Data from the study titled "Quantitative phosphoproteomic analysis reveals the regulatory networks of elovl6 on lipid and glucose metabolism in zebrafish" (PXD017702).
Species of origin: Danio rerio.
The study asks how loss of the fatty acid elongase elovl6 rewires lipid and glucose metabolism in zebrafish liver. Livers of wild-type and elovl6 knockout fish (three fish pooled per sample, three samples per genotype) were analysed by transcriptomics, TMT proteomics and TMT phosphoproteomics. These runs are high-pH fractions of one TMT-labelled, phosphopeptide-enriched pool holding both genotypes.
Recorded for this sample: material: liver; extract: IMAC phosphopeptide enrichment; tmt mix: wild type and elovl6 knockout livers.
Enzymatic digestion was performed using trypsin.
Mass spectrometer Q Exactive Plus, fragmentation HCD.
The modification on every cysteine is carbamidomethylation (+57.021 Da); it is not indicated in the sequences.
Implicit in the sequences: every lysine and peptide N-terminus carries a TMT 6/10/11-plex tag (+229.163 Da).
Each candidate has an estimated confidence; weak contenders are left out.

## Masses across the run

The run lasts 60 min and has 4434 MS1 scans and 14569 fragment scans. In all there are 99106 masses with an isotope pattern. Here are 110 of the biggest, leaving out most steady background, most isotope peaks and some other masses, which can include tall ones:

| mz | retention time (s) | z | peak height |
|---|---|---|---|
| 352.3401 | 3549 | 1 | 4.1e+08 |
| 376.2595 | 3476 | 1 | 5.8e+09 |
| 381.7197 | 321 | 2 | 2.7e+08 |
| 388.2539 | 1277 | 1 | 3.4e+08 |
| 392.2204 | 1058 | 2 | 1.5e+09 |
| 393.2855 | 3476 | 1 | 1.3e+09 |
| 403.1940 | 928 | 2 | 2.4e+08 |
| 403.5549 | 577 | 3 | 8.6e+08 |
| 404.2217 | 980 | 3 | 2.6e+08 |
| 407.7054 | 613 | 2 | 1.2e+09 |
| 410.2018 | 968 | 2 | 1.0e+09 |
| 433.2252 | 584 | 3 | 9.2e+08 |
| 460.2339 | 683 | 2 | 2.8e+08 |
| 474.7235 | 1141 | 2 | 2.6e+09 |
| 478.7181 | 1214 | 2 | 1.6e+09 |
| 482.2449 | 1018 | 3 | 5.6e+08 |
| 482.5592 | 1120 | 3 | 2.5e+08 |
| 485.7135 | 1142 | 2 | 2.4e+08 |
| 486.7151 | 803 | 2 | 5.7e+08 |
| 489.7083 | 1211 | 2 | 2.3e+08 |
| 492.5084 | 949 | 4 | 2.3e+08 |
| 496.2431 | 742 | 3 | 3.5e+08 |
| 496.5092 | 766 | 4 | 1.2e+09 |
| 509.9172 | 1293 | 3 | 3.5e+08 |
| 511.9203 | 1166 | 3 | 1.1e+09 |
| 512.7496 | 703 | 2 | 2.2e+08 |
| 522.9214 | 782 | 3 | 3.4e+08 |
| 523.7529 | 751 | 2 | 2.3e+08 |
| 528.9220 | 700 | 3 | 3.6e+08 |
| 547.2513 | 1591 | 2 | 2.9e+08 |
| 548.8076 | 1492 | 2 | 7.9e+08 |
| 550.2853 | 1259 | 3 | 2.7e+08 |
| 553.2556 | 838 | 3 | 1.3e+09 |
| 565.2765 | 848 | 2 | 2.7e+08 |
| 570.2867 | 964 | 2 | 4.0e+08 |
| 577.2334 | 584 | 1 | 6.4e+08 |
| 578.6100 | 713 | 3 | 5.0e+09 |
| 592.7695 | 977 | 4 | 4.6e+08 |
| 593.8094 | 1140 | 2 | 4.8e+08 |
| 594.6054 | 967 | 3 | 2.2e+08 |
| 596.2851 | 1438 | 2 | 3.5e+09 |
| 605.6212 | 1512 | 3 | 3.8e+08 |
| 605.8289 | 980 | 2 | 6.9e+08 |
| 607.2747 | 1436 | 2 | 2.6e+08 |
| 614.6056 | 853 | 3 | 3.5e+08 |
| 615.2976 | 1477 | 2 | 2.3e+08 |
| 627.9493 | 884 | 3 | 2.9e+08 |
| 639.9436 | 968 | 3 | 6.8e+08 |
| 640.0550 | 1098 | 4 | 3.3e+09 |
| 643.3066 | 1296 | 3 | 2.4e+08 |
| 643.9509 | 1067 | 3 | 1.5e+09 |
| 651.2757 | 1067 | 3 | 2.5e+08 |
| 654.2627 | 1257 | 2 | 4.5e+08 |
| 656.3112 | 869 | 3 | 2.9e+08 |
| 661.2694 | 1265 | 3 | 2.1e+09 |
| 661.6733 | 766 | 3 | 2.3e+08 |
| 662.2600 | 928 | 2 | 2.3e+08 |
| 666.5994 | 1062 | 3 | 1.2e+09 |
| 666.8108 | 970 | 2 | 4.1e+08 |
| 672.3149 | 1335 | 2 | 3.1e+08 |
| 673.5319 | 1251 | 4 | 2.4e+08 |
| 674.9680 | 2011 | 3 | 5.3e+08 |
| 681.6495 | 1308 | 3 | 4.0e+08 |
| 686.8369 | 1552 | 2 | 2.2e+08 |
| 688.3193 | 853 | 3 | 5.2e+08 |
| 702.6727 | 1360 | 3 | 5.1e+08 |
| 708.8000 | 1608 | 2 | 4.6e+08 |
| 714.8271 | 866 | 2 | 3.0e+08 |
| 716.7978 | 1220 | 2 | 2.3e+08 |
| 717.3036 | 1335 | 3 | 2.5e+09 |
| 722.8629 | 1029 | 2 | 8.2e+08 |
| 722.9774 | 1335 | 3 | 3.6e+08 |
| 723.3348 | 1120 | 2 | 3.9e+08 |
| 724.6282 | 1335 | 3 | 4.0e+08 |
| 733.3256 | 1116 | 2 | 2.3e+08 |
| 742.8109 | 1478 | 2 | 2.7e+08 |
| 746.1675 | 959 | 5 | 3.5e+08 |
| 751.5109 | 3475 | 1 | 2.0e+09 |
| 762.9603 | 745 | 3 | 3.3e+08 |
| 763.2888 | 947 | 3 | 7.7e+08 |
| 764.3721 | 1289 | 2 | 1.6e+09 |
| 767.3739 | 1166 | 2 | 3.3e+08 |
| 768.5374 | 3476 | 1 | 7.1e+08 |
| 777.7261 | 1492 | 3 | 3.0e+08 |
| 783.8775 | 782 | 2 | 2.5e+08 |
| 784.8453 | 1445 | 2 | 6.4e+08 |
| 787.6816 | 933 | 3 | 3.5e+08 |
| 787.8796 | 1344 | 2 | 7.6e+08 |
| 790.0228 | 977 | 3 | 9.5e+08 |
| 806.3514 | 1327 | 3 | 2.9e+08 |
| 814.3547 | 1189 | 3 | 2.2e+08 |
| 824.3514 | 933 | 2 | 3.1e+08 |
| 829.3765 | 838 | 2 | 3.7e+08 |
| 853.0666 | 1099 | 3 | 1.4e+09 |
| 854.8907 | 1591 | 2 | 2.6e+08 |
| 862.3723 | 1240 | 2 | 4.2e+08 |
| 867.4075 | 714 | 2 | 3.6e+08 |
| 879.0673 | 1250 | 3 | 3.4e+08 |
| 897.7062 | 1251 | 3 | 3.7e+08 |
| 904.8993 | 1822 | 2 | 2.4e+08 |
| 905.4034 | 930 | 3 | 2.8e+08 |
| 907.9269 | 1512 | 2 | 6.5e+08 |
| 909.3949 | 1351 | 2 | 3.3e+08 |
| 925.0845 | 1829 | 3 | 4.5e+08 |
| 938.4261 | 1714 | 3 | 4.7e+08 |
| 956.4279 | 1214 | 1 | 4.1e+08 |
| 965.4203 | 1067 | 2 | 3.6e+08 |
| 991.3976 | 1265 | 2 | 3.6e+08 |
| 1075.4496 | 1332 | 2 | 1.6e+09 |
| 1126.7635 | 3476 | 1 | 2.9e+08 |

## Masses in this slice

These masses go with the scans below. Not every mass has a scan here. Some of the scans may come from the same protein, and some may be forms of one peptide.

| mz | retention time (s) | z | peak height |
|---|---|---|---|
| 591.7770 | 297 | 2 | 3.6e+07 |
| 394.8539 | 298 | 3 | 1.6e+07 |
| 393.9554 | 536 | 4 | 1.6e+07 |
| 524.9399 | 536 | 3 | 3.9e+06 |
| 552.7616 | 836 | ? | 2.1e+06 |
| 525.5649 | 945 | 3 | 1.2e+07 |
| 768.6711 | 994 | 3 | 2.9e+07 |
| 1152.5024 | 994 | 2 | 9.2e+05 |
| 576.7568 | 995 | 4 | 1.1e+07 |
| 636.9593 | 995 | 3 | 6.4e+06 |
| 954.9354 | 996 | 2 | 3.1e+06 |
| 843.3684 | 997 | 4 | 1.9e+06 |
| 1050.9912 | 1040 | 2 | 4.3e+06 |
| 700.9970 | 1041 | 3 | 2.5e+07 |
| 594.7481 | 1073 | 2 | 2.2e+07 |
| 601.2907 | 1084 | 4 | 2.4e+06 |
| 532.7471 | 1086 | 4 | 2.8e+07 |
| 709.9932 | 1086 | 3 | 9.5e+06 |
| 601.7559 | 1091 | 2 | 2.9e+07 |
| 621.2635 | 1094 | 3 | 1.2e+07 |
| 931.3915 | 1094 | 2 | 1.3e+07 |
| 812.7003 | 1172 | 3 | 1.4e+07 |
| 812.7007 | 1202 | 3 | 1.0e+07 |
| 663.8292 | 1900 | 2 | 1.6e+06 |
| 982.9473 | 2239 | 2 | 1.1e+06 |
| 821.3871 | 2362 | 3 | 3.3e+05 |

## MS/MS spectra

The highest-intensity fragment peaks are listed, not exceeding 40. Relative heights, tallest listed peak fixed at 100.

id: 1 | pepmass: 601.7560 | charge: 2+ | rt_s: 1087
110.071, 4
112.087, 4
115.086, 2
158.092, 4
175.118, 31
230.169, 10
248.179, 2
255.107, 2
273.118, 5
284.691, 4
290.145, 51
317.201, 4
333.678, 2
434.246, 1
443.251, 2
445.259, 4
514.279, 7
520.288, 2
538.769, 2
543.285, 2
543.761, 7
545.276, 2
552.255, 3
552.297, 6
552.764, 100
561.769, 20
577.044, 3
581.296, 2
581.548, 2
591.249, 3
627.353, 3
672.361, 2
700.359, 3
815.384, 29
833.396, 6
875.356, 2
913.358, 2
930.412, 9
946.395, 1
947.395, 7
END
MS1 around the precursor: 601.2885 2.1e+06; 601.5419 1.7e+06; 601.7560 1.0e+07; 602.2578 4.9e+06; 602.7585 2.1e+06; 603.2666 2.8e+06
Peptide: SQS(+79.97)WDDR
Posterior probability: 0.99
Interpreted peaks:
112.087 → immonium R-NH3
158.092 → y1-NH3
175.118 → y1
230.169 → whole tag
273.118 → y2-NH3
290.145 → y2
317.201 → b1
445.259 → b2
514.279 → b3-H3PO4
552.764 → p-H3PO4++
591.249 → y4
700.359 → b4-H3PO4
815.384 → b5-H3PO4
913.358 → b5
930.412 → b6-H3PO4

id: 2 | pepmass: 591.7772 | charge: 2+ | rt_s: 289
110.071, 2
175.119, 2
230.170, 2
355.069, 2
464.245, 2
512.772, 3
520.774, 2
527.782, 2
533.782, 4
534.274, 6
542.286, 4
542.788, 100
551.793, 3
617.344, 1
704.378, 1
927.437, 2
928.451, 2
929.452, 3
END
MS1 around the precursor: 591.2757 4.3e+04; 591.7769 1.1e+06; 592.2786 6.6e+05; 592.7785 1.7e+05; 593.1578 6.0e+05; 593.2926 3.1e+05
Peptide: SQATSHS(+79.97)R
Posterior probability: 0.85
Interpreted peaks:
110.071 → immonium H
175.119 → y1
230.170 → whole tag
542.788 → p-H3PO4++
617.344 → b4
704.378 → b5

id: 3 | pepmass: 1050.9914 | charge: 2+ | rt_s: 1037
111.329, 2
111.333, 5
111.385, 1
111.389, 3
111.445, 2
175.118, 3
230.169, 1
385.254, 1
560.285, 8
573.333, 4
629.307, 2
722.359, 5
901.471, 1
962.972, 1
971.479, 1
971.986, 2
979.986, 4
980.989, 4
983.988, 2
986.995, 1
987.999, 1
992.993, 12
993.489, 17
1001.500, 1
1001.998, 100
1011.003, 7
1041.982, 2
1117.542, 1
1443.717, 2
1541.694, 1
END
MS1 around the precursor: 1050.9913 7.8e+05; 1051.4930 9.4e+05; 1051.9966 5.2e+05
Peptide: SQDS(+79.97)TRSEQAESTPLR
Posterior probability: 0.70
Close rivals: SQDST(+79.97)RSEQAESTPLR, 0.15
The site of the modification is ambiguous.
Interpreted peaks (first sequence):
175.118 → y1
230.169 → whole tag
385.254 → y3
560.285 → b3
573.333 → y5
629.307 → b4-H3PO4
722.359 → y13-H3PO4++
901.471 → y8
1001.998 → p-H3PO4++
1041.982 → p-H2O++
1117.542 → y10
1443.717 → y13-H3PO4
1541.694 → y13

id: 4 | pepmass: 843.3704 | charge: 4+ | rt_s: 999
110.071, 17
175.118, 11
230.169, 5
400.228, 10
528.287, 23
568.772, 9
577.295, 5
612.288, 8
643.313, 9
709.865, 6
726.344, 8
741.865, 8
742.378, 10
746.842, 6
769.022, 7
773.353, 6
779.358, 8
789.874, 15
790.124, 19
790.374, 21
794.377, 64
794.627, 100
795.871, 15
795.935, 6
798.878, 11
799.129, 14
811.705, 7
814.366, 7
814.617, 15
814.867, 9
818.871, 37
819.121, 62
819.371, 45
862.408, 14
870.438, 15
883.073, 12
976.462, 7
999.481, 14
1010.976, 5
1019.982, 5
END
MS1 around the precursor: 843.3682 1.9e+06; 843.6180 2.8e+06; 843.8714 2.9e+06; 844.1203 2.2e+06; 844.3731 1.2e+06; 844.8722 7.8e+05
Peptide: S(+79.97)QATSHSRSPSTTS(+79.97)DVESHEQVDQPQR
Posterior probability: 0.15
Close rivals: S(+79.97)QATSHSRS(+79.97)PSTTSDVESHEQVDQPQR, 0.10; S(+79.97)QATSHSRSPS(+79.97)TTSDVESHEQVDQPQR, 0.05; SQATSHSRS(+79.97)PSTTS(+79.97)DVESHEQVDQPQR, 0.05
The site of the modification is ambiguous.
Interpreted peaks (first sequence):
110.071 → immonium H
175.118 → y1
230.169 → whole tag
400.228 → y3
528.287 → y4
568.772 → y9++
577.295 → b9-H3PO4++
612.288 → y10++
643.313 → y5
726.344 → y12++
742.378 → y6
818.871 → p-H3PO4++++
819.121 → p-H3PO4++++ M+1
819.371 → b13++
870.438 → y7
999.481 → y8

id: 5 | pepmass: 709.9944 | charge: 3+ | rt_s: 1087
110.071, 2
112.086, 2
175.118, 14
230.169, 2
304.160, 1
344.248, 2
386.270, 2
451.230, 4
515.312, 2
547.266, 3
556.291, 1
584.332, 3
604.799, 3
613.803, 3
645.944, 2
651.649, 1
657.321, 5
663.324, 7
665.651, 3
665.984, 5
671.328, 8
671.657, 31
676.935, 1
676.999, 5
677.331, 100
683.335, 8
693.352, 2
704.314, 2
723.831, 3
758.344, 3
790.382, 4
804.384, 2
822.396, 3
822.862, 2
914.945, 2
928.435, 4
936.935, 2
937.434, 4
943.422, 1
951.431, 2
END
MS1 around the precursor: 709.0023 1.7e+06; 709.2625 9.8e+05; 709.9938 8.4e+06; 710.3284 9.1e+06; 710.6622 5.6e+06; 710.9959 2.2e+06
Peptide: RES(+79.97)HSERDELEFER
Posterior probability: 0.90
Close rivals: RESHS(+79.97)ERDELEFER, 0.05
The site of the modification is ambiguous.
Interpreted peaks (first sequence):
110.071 → immonium H
112.086 → immonium R-NH3
175.118 → y1
230.169 → whole tag
304.160 → y2
386.270 → b1
451.230 → y3
515.312 → b2
547.266 → y8++
584.332 → b3-H3PO4
604.799 → b8-H3PO4++
677.331 → p-H3PO4+++
693.352 → y5
704.314 → p-NH3+++
723.831 → y11++
758.344 → y12-H3PO4++
790.382 → b11-H3PO4++
804.384 → y6-H2O
822.396 → y6
822.862 → y13-H3PO4++
928.435 → b13-H3PO4++

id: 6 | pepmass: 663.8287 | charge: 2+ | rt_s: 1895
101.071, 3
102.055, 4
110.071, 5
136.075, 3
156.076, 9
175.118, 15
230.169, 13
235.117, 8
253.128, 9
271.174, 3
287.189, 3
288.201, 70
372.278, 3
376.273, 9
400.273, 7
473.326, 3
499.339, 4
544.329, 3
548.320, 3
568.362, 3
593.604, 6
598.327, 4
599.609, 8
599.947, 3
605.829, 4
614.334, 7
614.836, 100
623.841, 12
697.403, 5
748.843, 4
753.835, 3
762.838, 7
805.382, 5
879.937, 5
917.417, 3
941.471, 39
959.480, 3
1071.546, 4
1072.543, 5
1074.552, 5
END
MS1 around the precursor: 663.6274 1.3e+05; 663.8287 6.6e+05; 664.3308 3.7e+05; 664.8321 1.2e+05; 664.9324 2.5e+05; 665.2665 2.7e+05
Peptide: GLVS(+79.97)EEDLR
Posterior probability: 0.99
Interpreted peaks:
102.055 → immonium E
175.118 → y1
230.169 → whole tag
271.174 → y2-NH3
287.189 → b1
288.201 → y2
372.278 → a2
400.273 → b2
499.339 → b3
568.362 → b4-H3PO4
614.836 → p-H3PO4++
697.403 → b5-H3PO4
941.471 → b7-H3PO4

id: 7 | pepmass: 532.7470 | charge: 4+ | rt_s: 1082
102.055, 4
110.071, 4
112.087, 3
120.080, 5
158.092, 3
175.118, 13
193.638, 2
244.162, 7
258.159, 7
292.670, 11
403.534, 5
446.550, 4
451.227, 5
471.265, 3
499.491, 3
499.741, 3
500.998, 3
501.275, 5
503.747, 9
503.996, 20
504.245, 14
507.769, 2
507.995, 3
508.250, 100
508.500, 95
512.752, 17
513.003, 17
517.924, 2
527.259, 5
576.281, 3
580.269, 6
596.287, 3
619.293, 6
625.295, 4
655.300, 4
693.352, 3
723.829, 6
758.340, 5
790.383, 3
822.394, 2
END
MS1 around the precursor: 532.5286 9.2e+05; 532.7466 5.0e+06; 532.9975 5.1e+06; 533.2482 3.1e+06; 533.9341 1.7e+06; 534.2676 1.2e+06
The same neutral mass as scan 5, in a different charge state and at about the same time. Shared peaks include scan 5's y1, y3, y5, y6 and y11++.
Peptide: RES(+79.97)HSERDELEFER
Posterior probability: 0.99
Interpreted peaks:
102.055 → immonium E
110.071 → immonium H
112.087 → immonium R-NH3
120.080 → immonium F
158.092 → y1-NH3
175.118 → y1
193.638 → b1++
258.159 → b2++
292.670 → b3-H3PO4++
451.227 → y3
508.250 → p-H3PO4++++
508.500 → p-H3PO4++++ M+1
580.269 → y4
655.300 → y10++
693.352 → y5
723.829 → y11++
758.340 → y12-H3PO4++
790.383 → b11-H3PO4++
822.394 → y6

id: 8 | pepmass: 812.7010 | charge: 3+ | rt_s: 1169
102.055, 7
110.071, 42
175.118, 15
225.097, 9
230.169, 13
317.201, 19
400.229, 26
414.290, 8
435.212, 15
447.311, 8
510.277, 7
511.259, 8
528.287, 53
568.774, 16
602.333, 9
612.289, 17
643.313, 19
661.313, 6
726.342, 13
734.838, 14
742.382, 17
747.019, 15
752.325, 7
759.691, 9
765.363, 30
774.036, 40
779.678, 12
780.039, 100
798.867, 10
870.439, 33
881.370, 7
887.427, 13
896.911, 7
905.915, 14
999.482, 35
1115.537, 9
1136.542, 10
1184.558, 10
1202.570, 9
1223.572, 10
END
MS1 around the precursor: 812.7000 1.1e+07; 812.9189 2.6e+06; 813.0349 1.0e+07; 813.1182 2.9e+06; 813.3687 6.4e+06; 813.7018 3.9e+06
Peptide: SPSTTS(+79.97)DVESHEQVDQPQR
Posterior probability: 0.60
Close rivals: SPSTT(+79.97)SDVESHEQVDQPQR, 0.35
The site of the modification is ambiguous.
Interpreted peaks (first sequence):
102.055 → immonium E
110.071 → immonium H
175.118 → y1
225.097 → internal-SH
230.169 → whole tag
317.201 → b1
400.229 → y3
510.277 → y4-H2O
511.259 → y4-NH3
528.287 → y4
568.774 → y9++
602.333 → b4
612.289 → y10++
643.313 → y5
726.342 → y12++
734.838 → b12-H3PO4++
742.382 → y6
780.039 → p-H3PO4+++
798.867 → b13-H3PO4++
870.439 → y7
887.427 → b7-H3PO4
905.915 → b15-H3PO4++
999.482 → y8
1115.537 → b9-H3PO4
1136.542 → y9
1202.570 → b10-H3PO4
1223.572 → y10

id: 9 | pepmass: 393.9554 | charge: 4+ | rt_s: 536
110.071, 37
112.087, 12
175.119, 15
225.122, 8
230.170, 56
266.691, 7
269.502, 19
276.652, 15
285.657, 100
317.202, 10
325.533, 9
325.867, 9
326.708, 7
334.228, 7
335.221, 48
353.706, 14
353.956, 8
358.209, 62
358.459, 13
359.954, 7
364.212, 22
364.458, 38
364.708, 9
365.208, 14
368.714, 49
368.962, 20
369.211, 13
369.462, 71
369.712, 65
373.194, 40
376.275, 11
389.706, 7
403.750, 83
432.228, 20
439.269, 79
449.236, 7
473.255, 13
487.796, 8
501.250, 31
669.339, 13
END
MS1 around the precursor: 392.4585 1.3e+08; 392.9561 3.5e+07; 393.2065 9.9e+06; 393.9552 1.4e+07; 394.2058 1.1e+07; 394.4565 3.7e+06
Peptide: SDS(+79.97)PAHHRK
Posterior probability: 0.99
Interpreted peaks:
110.071 → immonium H
112.087 → immonium R-NH3
230.170 → whole tag
266.691 → y2++
269.502 → y4+++
317.202 → b1
325.533 → y6+++
325.867 → y6+++ M+1
326.708 → y3-NH3++
335.221 → y3++
369.462 → p-H3PO4++++
369.712 → p-H3PO4++++ M+1
376.275 → y1
403.750 → y4++
432.228 → b2
439.269 → y5++
487.796 → y6++
501.250 → b3-H3PO4
669.339 → b5-H3PO4

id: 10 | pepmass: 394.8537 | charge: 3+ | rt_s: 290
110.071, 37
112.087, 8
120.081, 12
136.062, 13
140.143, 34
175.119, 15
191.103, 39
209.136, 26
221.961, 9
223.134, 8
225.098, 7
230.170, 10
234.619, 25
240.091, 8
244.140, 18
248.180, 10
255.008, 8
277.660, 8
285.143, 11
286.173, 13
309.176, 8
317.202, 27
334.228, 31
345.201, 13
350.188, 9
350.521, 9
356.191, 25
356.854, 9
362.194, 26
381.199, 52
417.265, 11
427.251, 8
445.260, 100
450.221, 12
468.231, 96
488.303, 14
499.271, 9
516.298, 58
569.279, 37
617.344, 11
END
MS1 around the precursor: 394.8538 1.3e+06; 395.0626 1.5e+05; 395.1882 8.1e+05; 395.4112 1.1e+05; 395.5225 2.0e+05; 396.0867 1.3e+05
Peptide: SQATSHS(+79.97)R
Posterior probability: 0.99
Interpreted peaks:
110.071 → immonium H
112.087 → immonium R-NH3
175.119 → y1
191.103 → y3-H3PO4++
225.098 → internal-SH
230.170 → whole tag
234.619 → y4-H3PO4++
240.091 → y3++
244.140 → y2-H3PO4
285.143 → y5-H3PO4++
317.202 → b1
362.194 → p-H3PO4+++
381.199 → y3-H3PO4
417.265 → a2
427.251 → b2-H2O
445.260 → b2
468.231 → y4-H3PO4
488.303 → a3
499.271 → b3-NH3
516.298 → b3
569.279 → y5-H3PO4
617.344 → b4

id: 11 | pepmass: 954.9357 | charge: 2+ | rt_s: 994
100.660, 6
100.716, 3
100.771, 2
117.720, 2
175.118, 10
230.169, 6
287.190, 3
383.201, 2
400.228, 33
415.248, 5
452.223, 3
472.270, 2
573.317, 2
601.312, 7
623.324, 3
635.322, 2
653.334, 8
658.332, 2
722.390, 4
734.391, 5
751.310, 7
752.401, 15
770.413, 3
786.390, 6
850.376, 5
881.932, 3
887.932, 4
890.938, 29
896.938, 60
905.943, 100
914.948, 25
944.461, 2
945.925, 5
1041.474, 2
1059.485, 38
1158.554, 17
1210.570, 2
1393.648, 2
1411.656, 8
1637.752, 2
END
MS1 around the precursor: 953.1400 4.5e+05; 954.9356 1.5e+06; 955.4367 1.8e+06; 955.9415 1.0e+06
Peptide: GQGEGQGTDVPSS(+79.97)PQR
Posterior probability: 0.90
Close rivals: GQGEGQGTDVPS(+79.97)SPQR, 0.05
The site of the modification is ambiguous.
Interpreted peaks (first sequence):
175.118 → y1
230.169 → whole tag
287.190 → b1
383.201 → y3-NH3
400.228 → y3
415.248 → b2
472.270 → b3
573.317 → a4
601.312 → b4
653.334 → y6-H3PO4
658.332 → b5
751.310 → y6
752.401 → y7-H3PO4
786.390 → b6
850.376 → y7
905.943 → p-H3PO4++
944.461 → b8
945.925 → p-H2O++
1041.474 → b9-H2O
1059.485 → b9
1158.554 → b10
1210.570 → y12-H3PO4
1411.656 → b13-H3PO4

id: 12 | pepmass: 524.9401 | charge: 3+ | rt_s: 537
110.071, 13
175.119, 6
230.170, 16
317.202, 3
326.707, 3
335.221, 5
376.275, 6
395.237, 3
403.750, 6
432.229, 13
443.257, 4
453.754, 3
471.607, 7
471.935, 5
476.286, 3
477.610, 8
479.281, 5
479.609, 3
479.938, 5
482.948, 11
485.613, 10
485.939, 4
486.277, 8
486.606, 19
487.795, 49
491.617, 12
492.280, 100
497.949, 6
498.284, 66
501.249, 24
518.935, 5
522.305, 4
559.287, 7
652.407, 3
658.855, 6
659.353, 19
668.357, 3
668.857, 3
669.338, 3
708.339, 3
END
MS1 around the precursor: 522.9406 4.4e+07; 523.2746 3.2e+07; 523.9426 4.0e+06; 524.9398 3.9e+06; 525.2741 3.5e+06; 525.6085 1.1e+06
The same neutral mass as scan 9, at another charge and at about the same time. Recurring here: scan 9's b1, b2, y1, y3++, y4++ and y6++.
Peptide: SDS(+79.97)PAHHRK
Posterior probability: 0.99
Interpreted peaks:
110.071 → immonium H
230.170 → whole tag
317.202 → b1
326.707 → y3-NH3++
335.221 → y3++
376.275 → y1
395.237 → y4-NH3++
403.750 → y4++
432.229 → b2
479.281 → y6-NH3++
487.795 → y6++
492.280 → p-H3PO4+++
501.249 → b3-H3PO4
518.935 → p-H2O+++
522.305 → y7-H3PO4++
652.407 → y3-NH3
669.338 → b5-H3PO4

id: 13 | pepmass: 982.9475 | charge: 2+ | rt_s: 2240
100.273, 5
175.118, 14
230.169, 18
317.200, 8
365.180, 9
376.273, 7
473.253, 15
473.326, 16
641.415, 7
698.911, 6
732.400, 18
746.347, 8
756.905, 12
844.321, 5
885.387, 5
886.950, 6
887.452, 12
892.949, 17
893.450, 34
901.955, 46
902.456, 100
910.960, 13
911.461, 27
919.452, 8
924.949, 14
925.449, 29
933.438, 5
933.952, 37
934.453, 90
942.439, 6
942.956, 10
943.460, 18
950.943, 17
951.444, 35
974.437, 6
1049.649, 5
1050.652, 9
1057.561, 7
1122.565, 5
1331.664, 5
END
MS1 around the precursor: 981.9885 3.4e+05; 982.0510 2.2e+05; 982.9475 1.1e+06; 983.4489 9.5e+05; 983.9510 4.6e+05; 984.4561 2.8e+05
Peptide: SSS(+79.97)ASDIM(+15.99)EPFIAER
Posterior probability: 0.40
Close rivals: SS(+79.97)SASDIM(+15.99)EPFIAER, 0.30; SSSAS(+79.97)DIM(+15.99)EPFIAER, 0.15
The site of the modification is ambiguous.
Interpreted peaks (first sequence):
175.118 → y1
230.169 → whole tag
317.200 → b1
473.253 → b3-H3PO4
732.400 → y6
746.347 → b6-H3PO4
844.321 → b6
933.952 → p-H3PO4++
950.943 → p-CH4SO++
951.444 → p-CH4SO++ M+1
974.437 → p-NH3++
1057.561 → y9-CH4SO

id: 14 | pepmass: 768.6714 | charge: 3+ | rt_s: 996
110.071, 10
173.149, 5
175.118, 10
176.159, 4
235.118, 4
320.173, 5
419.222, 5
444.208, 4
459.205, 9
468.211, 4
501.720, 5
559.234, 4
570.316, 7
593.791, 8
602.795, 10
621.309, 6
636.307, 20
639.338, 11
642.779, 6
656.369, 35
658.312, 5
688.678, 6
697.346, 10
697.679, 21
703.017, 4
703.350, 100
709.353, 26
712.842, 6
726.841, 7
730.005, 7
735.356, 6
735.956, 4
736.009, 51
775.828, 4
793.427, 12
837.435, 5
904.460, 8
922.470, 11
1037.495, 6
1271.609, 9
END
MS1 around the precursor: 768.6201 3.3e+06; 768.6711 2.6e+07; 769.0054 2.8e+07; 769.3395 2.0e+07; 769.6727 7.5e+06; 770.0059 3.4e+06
Peptide: S(+79.97)RDS(+79.97)PTPHDEHPSPLSR
Posterior probability: 0.80
Close rivals: S(+79.97)RDSPT(+79.97)PHDEHPSPLSR, 0.10
The site of the modification is ambiguous.
Interpreted peaks (first sequence):
110.071 → immonium H
175.118 → y1
235.118 → internal-PH
320.173 → y6-NH3++
468.211 → b6-H3PO4++
570.316 → b3-H3PO4
636.307 → y11++
639.338 → y6-NH3
642.779 → b9-H3PO4++
656.369 → y6
726.841 → y13-NH3++
735.356 → y13++
736.009 → p-H3PO4+++
775.828 → b11-H3PO4++
793.427 → y7
904.460 → y8-H2O
922.470 → y8
1037.495 → y9
1271.609 → y11

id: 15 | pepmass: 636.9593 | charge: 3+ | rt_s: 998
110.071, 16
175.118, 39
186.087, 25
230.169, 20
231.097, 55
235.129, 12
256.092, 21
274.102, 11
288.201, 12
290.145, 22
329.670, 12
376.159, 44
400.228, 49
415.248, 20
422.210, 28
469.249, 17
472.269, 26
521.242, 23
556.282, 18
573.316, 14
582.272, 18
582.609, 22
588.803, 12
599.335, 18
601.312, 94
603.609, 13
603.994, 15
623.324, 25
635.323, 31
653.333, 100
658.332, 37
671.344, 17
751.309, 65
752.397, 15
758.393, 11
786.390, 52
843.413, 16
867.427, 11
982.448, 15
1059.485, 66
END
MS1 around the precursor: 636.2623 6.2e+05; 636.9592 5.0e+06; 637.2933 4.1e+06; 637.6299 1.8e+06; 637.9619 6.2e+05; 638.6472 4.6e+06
The same neutral mass as scan 11, at another charge and at about the same time. The peaks in common include scan 11's b3, b4, b5, b6, b9, y1, y3 and y6.
Peptide: GQGEGQGTDVPSS(+79.97)PQR
Posterior probability: 0.98
Interpreted peaks:
175.118 → y1
186.087 → internal-QG
230.169 → whole tag
235.129 → y4-H3PO4++
256.092 → internal-GTD-H2O
274.102 → internal-GTD
376.159 → y6++
400.228 → y3
415.248 → b2
469.249 → y4-H3PO4
472.269 → b3
556.282 → y5-H3PO4
573.316 → a4
601.312 → b4
653.333 → y6-H3PO4
658.332 → b5
751.309 → y6
752.397 → y7-H3PO4
758.393 → a6
786.390 → b6
843.413 → b7
867.427 → y8-H3PO4
1059.485 → b9

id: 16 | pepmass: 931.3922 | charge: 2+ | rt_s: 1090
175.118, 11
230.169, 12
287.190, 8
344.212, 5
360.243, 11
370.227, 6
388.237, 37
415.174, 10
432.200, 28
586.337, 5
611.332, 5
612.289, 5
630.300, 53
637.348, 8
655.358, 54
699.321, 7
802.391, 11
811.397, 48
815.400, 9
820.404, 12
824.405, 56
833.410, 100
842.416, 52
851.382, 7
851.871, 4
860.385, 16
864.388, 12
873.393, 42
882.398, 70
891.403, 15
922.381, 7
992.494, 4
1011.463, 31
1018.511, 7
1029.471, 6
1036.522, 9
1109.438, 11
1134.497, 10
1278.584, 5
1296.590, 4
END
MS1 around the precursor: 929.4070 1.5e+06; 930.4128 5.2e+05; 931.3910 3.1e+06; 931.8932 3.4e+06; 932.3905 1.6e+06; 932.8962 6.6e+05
Peptide: GTPTS(+79.97)PSQS(+79.97)PTPCR
Posterior probability: 0.95
Interpreted peaks:
175.118 → y1
230.169 → whole tag
287.190 → b1
360.243 → a2
370.227 → b2-H2O
388.237 → b2
415.174 → y3-NH3
432.200 → y3
586.337 → b4
612.289 → y5-H2O
630.300 → y5
655.358 → b5-H3PO4
699.321 → y6-H3PO4
882.398 → p-H3PO4++
922.381 → p-H2O++
1011.463 → y9-H3PO4
1109.438 → y9
1134.497 → b9-H3PO4

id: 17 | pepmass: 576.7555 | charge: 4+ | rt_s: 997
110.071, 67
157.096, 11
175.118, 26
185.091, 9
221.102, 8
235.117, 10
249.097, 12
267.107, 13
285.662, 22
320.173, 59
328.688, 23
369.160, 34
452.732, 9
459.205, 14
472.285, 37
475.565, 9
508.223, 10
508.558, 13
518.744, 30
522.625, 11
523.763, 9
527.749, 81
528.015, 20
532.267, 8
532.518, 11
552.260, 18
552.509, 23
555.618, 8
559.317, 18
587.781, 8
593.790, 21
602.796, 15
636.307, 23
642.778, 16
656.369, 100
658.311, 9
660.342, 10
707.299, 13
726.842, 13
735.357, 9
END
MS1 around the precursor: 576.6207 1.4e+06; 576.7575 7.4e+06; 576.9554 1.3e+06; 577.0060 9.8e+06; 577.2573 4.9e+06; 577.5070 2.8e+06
Peptide: S(+79.97)RDS(+79.97)PTPHDEHPSPLSR
Posterior probability: 0.98
Interpreted peaks:
110.071 → immonium H
157.096 → internal-PS-CO
175.118 → y1
185.091 → internal-PS
235.117 → internal-PH
249.097 → internal-EH-H2O
267.107 → internal-EH
285.662 → b3-H3PO4++
320.173 → y6-NH3++
328.688 → y6++
369.160 → b4-H3PO4++
452.732 → y8-H2O++
472.285 → y4
552.260 → p-H3PO4++++
552.509 → p-H3PO4++++ M+1
559.317 → y5
587.781 → y10++
636.307 → y11++
642.778 → b9-H3PO4++
656.369 → y6
707.299 → b10-H3PO4++
726.842 → y13-NH3++
735.357 → y13++

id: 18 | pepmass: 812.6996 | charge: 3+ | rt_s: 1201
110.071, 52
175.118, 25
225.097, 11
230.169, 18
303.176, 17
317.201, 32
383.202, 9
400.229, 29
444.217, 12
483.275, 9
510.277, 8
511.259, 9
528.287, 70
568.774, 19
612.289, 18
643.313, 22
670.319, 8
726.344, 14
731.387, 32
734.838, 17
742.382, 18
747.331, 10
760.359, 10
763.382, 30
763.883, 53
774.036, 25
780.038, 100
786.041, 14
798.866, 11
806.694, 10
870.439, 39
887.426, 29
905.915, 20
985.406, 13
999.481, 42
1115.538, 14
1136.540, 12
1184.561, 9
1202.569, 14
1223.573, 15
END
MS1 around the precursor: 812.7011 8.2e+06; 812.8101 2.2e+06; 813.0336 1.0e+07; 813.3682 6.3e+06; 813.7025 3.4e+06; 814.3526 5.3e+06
Peptide: SPS(+79.97)TTSDVESHEQVDQPQR
Posterior probability: 0.55
Close rivals: S(+79.97)PSTTSDVESHEQVDQPQR, 0.10; SPSTTS(+79.97)DVESHEQVDQPQR, 0.10; SPST(+79.97)TSDVESHEQVDQPQR, 0.10
The site of the modification is ambiguous.
Interpreted peaks (first sequence):
110.071 → immonium H
175.118 → y1
225.097 → internal-SH
230.169 → whole tag
303.176 → y2
317.201 → b1
383.202 → y3-NH3
400.229 → y3
483.275 → b3-H3PO4
510.277 → y4-H2O
511.259 → y4-NH3
528.287 → y4
568.774 → y9++
612.289 → y10++
643.313 → y5
670.319 → b11-H3PO4++
726.344 → y12++
734.838 → b12-H3PO4++
742.382 → y6
780.038 → p-H3PO4+++
798.866 → b13-H3PO4++
806.694 → p-H2O+++
870.439 → y7
887.426 → b7-H3PO4
905.915 → b15-H3PO4++
985.406 → b7
999.481 → y8
1115.538 → b9-H3PO4
1136.540 → y9
1202.569 → b10-H3PO4
1223.573 → y10

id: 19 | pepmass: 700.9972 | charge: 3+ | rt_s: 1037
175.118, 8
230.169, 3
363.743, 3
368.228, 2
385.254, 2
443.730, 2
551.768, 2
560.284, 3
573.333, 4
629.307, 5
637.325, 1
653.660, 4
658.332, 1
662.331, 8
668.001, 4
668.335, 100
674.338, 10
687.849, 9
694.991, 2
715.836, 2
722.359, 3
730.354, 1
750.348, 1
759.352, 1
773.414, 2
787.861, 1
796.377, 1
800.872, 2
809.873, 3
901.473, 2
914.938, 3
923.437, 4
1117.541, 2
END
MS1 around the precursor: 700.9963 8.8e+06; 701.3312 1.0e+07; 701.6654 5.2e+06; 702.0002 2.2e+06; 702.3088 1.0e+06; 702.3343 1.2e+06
Peptide: SQDS(+79.97)TRSEQAESTPLR
Posterior probability: 0.95
Interpreted peaks:
175.118 → y1
230.169 → whole tag
368.228 → y3-NH3
385.254 → y3
443.730 → b6-H3PO4++
551.768 → b8-H3PO4++
560.284 → b3
573.333 → y5
629.307 → b4-H3PO4
637.325 → y11++
668.335 → p-H3PO4+++
687.849 → y12++
694.991 → p-H2O+++
715.836 → b11-H3PO4++
722.359 → y13-H3PO4++
730.354 → b5-H3PO4
759.352 → b12-H3PO4++
773.414 → y7
809.873 → b13-H3PO4++
901.473 → y8
914.938 → b15-H3PO4++
1117.541 → y10

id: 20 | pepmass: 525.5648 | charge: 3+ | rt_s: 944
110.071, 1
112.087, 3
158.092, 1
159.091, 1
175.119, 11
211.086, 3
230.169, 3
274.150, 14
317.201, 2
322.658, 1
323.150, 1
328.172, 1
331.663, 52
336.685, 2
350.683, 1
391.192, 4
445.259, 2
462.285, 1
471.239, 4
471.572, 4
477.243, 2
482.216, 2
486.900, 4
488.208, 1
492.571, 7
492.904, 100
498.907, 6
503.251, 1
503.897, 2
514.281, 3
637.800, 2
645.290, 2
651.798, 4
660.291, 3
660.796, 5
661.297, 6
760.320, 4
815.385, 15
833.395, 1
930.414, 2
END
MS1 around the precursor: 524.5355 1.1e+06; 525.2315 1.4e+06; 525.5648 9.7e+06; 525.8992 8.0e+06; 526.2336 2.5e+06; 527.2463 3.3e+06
Against scan 1, the neutral mass is about 372.18 Da heavier. The peaks in common include scan 1's b1, b2 and y1.
Peptide: SQS(+79.97)WDDRSER
Posterior probability: 0.99
Interpreted peaks:
112.087 → immonium R-NH3
158.092 → y1-NH3
159.091 → immonium W
175.119 → y1
230.169 → whole tag
274.150 → y4++
317.201 → b1
322.658 → y5-H2O++
323.150 → y5-NH3++
331.663 → y5++
391.192 → y3
445.259 → b2
482.216 → y7++
488.208 → internal-DRSE
492.904 → p-H3PO4+++
514.281 → b3-H3PO4
645.290 → y5-NH3
651.798 → b9-H3PO4++
760.320 → y6-NH3
815.385 → b5-H3PO4
930.414 → b6-H3PO4

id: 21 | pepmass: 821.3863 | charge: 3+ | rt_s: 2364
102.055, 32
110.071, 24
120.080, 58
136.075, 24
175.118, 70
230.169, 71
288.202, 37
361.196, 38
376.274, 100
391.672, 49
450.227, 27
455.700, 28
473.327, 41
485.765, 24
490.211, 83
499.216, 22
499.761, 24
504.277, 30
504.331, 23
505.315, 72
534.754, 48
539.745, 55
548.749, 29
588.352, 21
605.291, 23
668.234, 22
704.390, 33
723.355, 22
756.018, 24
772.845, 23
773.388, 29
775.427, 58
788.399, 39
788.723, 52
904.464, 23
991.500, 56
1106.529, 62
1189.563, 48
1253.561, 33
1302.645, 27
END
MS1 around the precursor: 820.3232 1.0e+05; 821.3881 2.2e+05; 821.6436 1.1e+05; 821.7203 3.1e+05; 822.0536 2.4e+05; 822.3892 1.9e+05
Peptide: RGS(+79.97)GDAGSVIM(+15.99)DSEASISELR
Posterior probability: 0.98
Interpreted peaks:
102.055 → immonium E
175.118 → y1
230.169 → whole tag
288.202 → y2
391.672 → b5++
450.227 → b8-H3PO4++
455.700 → b7++
490.211 → b8-H2O++
499.216 → b8++
499.761 → b9-H3PO4++
504.277 → y4
539.745 → b9-H2O++
548.749 → b9++
605.291 → b10++
704.390 → y6
775.427 → y7
788.723 → p-H3PO4+++
904.464 → y8
991.500 → y9
1106.529 → y10
1189.563 → y11-CH4SO
1253.561 → y11
1302.645 → y12-CH4SO

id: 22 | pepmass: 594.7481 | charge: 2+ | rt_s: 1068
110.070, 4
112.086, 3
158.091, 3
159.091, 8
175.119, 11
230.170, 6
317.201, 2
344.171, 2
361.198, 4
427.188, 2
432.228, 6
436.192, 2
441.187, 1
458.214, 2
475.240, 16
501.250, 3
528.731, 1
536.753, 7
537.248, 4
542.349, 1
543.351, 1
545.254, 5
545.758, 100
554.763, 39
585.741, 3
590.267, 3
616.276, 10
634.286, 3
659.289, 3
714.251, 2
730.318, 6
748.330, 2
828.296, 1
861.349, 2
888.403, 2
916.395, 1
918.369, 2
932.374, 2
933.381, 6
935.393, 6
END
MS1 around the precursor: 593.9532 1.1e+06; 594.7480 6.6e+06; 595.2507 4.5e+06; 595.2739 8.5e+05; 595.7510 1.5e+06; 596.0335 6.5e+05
Peptide: SDS(+79.97)DNWR
Posterior probability: 0.99
Interpreted peaks:
112.086 → immonium R-NH3
158.091 → y1-NH3
159.091 → immonium W
175.119 → y1
230.170 → whole tag
317.201 → b1
344.171 → y2-NH3
361.198 → y2
432.228 → b2
458.214 → y3-NH3
475.240 → y3
501.250 → b3-H3PO4
545.758 → p-H3PO4++
585.741 → p-H2O++
590.267 → y4
616.276 → b4-H3PO4
659.289 → y5-H3PO4
714.251 → b4
730.318 → b5-H3PO4
828.296 → b5
916.395 → b6-H3PO4

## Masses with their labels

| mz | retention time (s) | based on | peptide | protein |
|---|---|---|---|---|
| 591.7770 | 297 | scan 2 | SQATSHS(+79.97)R | cdc42bpaa |
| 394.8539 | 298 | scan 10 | SQATSHS(+79.97)R | cdc42bpaa |
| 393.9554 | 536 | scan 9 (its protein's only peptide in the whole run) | SDS(+79.97)PAHHRK | ubxn7 (rests on one peptide) |
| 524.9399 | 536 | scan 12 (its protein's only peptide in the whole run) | SDS(+79.97)PAHHRK | ubxn7 (rests on one peptide) |
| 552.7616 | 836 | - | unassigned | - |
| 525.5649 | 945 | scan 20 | SQS(+79.97)WDDRSER | gigyf1a |
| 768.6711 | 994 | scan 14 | S(+79.97)RDS(+79.97)PTPHDEHPSPLSR (site uncertain) | zc3hc1 |
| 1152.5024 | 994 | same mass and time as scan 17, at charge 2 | S(+79.97)RDS(+79.97)PTPHDEHPSPLSR | zc3hc1 |
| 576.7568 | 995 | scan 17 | S(+79.97)RDS(+79.97)PTPHDEHPSPLSR | zc3hc1 |
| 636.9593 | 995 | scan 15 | GQGEGQGTDVPSS(+79.97)PQR | zc3hc1 |
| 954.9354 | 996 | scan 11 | GQGEGQGTDVPSS(+79.97)PQR (site uncertain) | zc3hc1 |
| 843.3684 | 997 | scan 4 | S(+79.97)QATSHSRSPSTTS(+79.97)DVESHEQVDQPQR (only a guess) | cdc42bpaa, if the peptide is right |
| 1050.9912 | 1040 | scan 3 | SQDS(+79.97)TRSEQAESTPLR (site uncertain) | zc3hc1 |
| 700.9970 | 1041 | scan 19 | SQDS(+79.97)TRSEQAESTPLR | zc3hc1 |
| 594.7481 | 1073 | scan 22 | SDS(+79.97)DNWR | gigyf1a |
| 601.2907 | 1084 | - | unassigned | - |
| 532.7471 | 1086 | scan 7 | RES(+79.97)HSERDELEFER | cdc42bpaa |
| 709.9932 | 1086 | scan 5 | RES(+79.97)HSERDELEFER (site uncertain) | cdc42bpaa |
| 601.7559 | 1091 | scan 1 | SQS(+79.97)WDDR | gigyf1a |
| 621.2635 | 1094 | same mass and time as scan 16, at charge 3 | GTPTS(+79.97)PSQS(+79.97)PTPCR | zc3hc1 |
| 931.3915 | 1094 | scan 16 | GTPTS(+79.97)PSQS(+79.97)PTPCR | zc3hc1 |
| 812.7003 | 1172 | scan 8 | SPSTTS(+79.97)DVESHEQVDQPQR (site uncertain) | cdc42bpaa |
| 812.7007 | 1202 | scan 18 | SPS(+79.97)TTSDVESHEQVDQPQR (site uncertain) | cdc42bpaa |
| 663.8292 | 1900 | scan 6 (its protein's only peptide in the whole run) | GLVS(+79.97)EEDLR | ccdc88c (rests on one peptide) |
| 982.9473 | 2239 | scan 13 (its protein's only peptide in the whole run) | SSS(+79.97)ASDIM(+15.99)EPFIAER (site uncertain) | ralgapa1 (rests on one peptide) |
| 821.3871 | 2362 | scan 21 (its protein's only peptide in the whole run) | RGS(+79.97)GDAGSVIM(+15.99)DSEASISELR | lrrfip2 (rests on one peptide) |

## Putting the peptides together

- Scans 1, 20 and 22: 3 peptides of GRB10-interacting GYF protein 1 isoform X1 (gigyf1a, A0A8M9Q2B5). These scans cover residues 156-165 and 194-200 of its 1029 residues.
- Scans 2, 5, 7, 8, 10 and 18: 3 peptides of Serine/threonine-protein kinase MRCK alpha isoform X1 (cdc42bpaa, A0AC58HQI4). These scans cover residues 760-773 and 999-1025 of its 1857 residues. Scan 4 may belong here too.
- Scans 3, 11, 14, 15, 16, 17 and 19: 4 peptides of Zinc finger, C3HC-type containing 1 (zc3hc1, Q08BA2). These scans cover residues 308-321, 326-341, 344-360 and 370-385 of its 492 residues.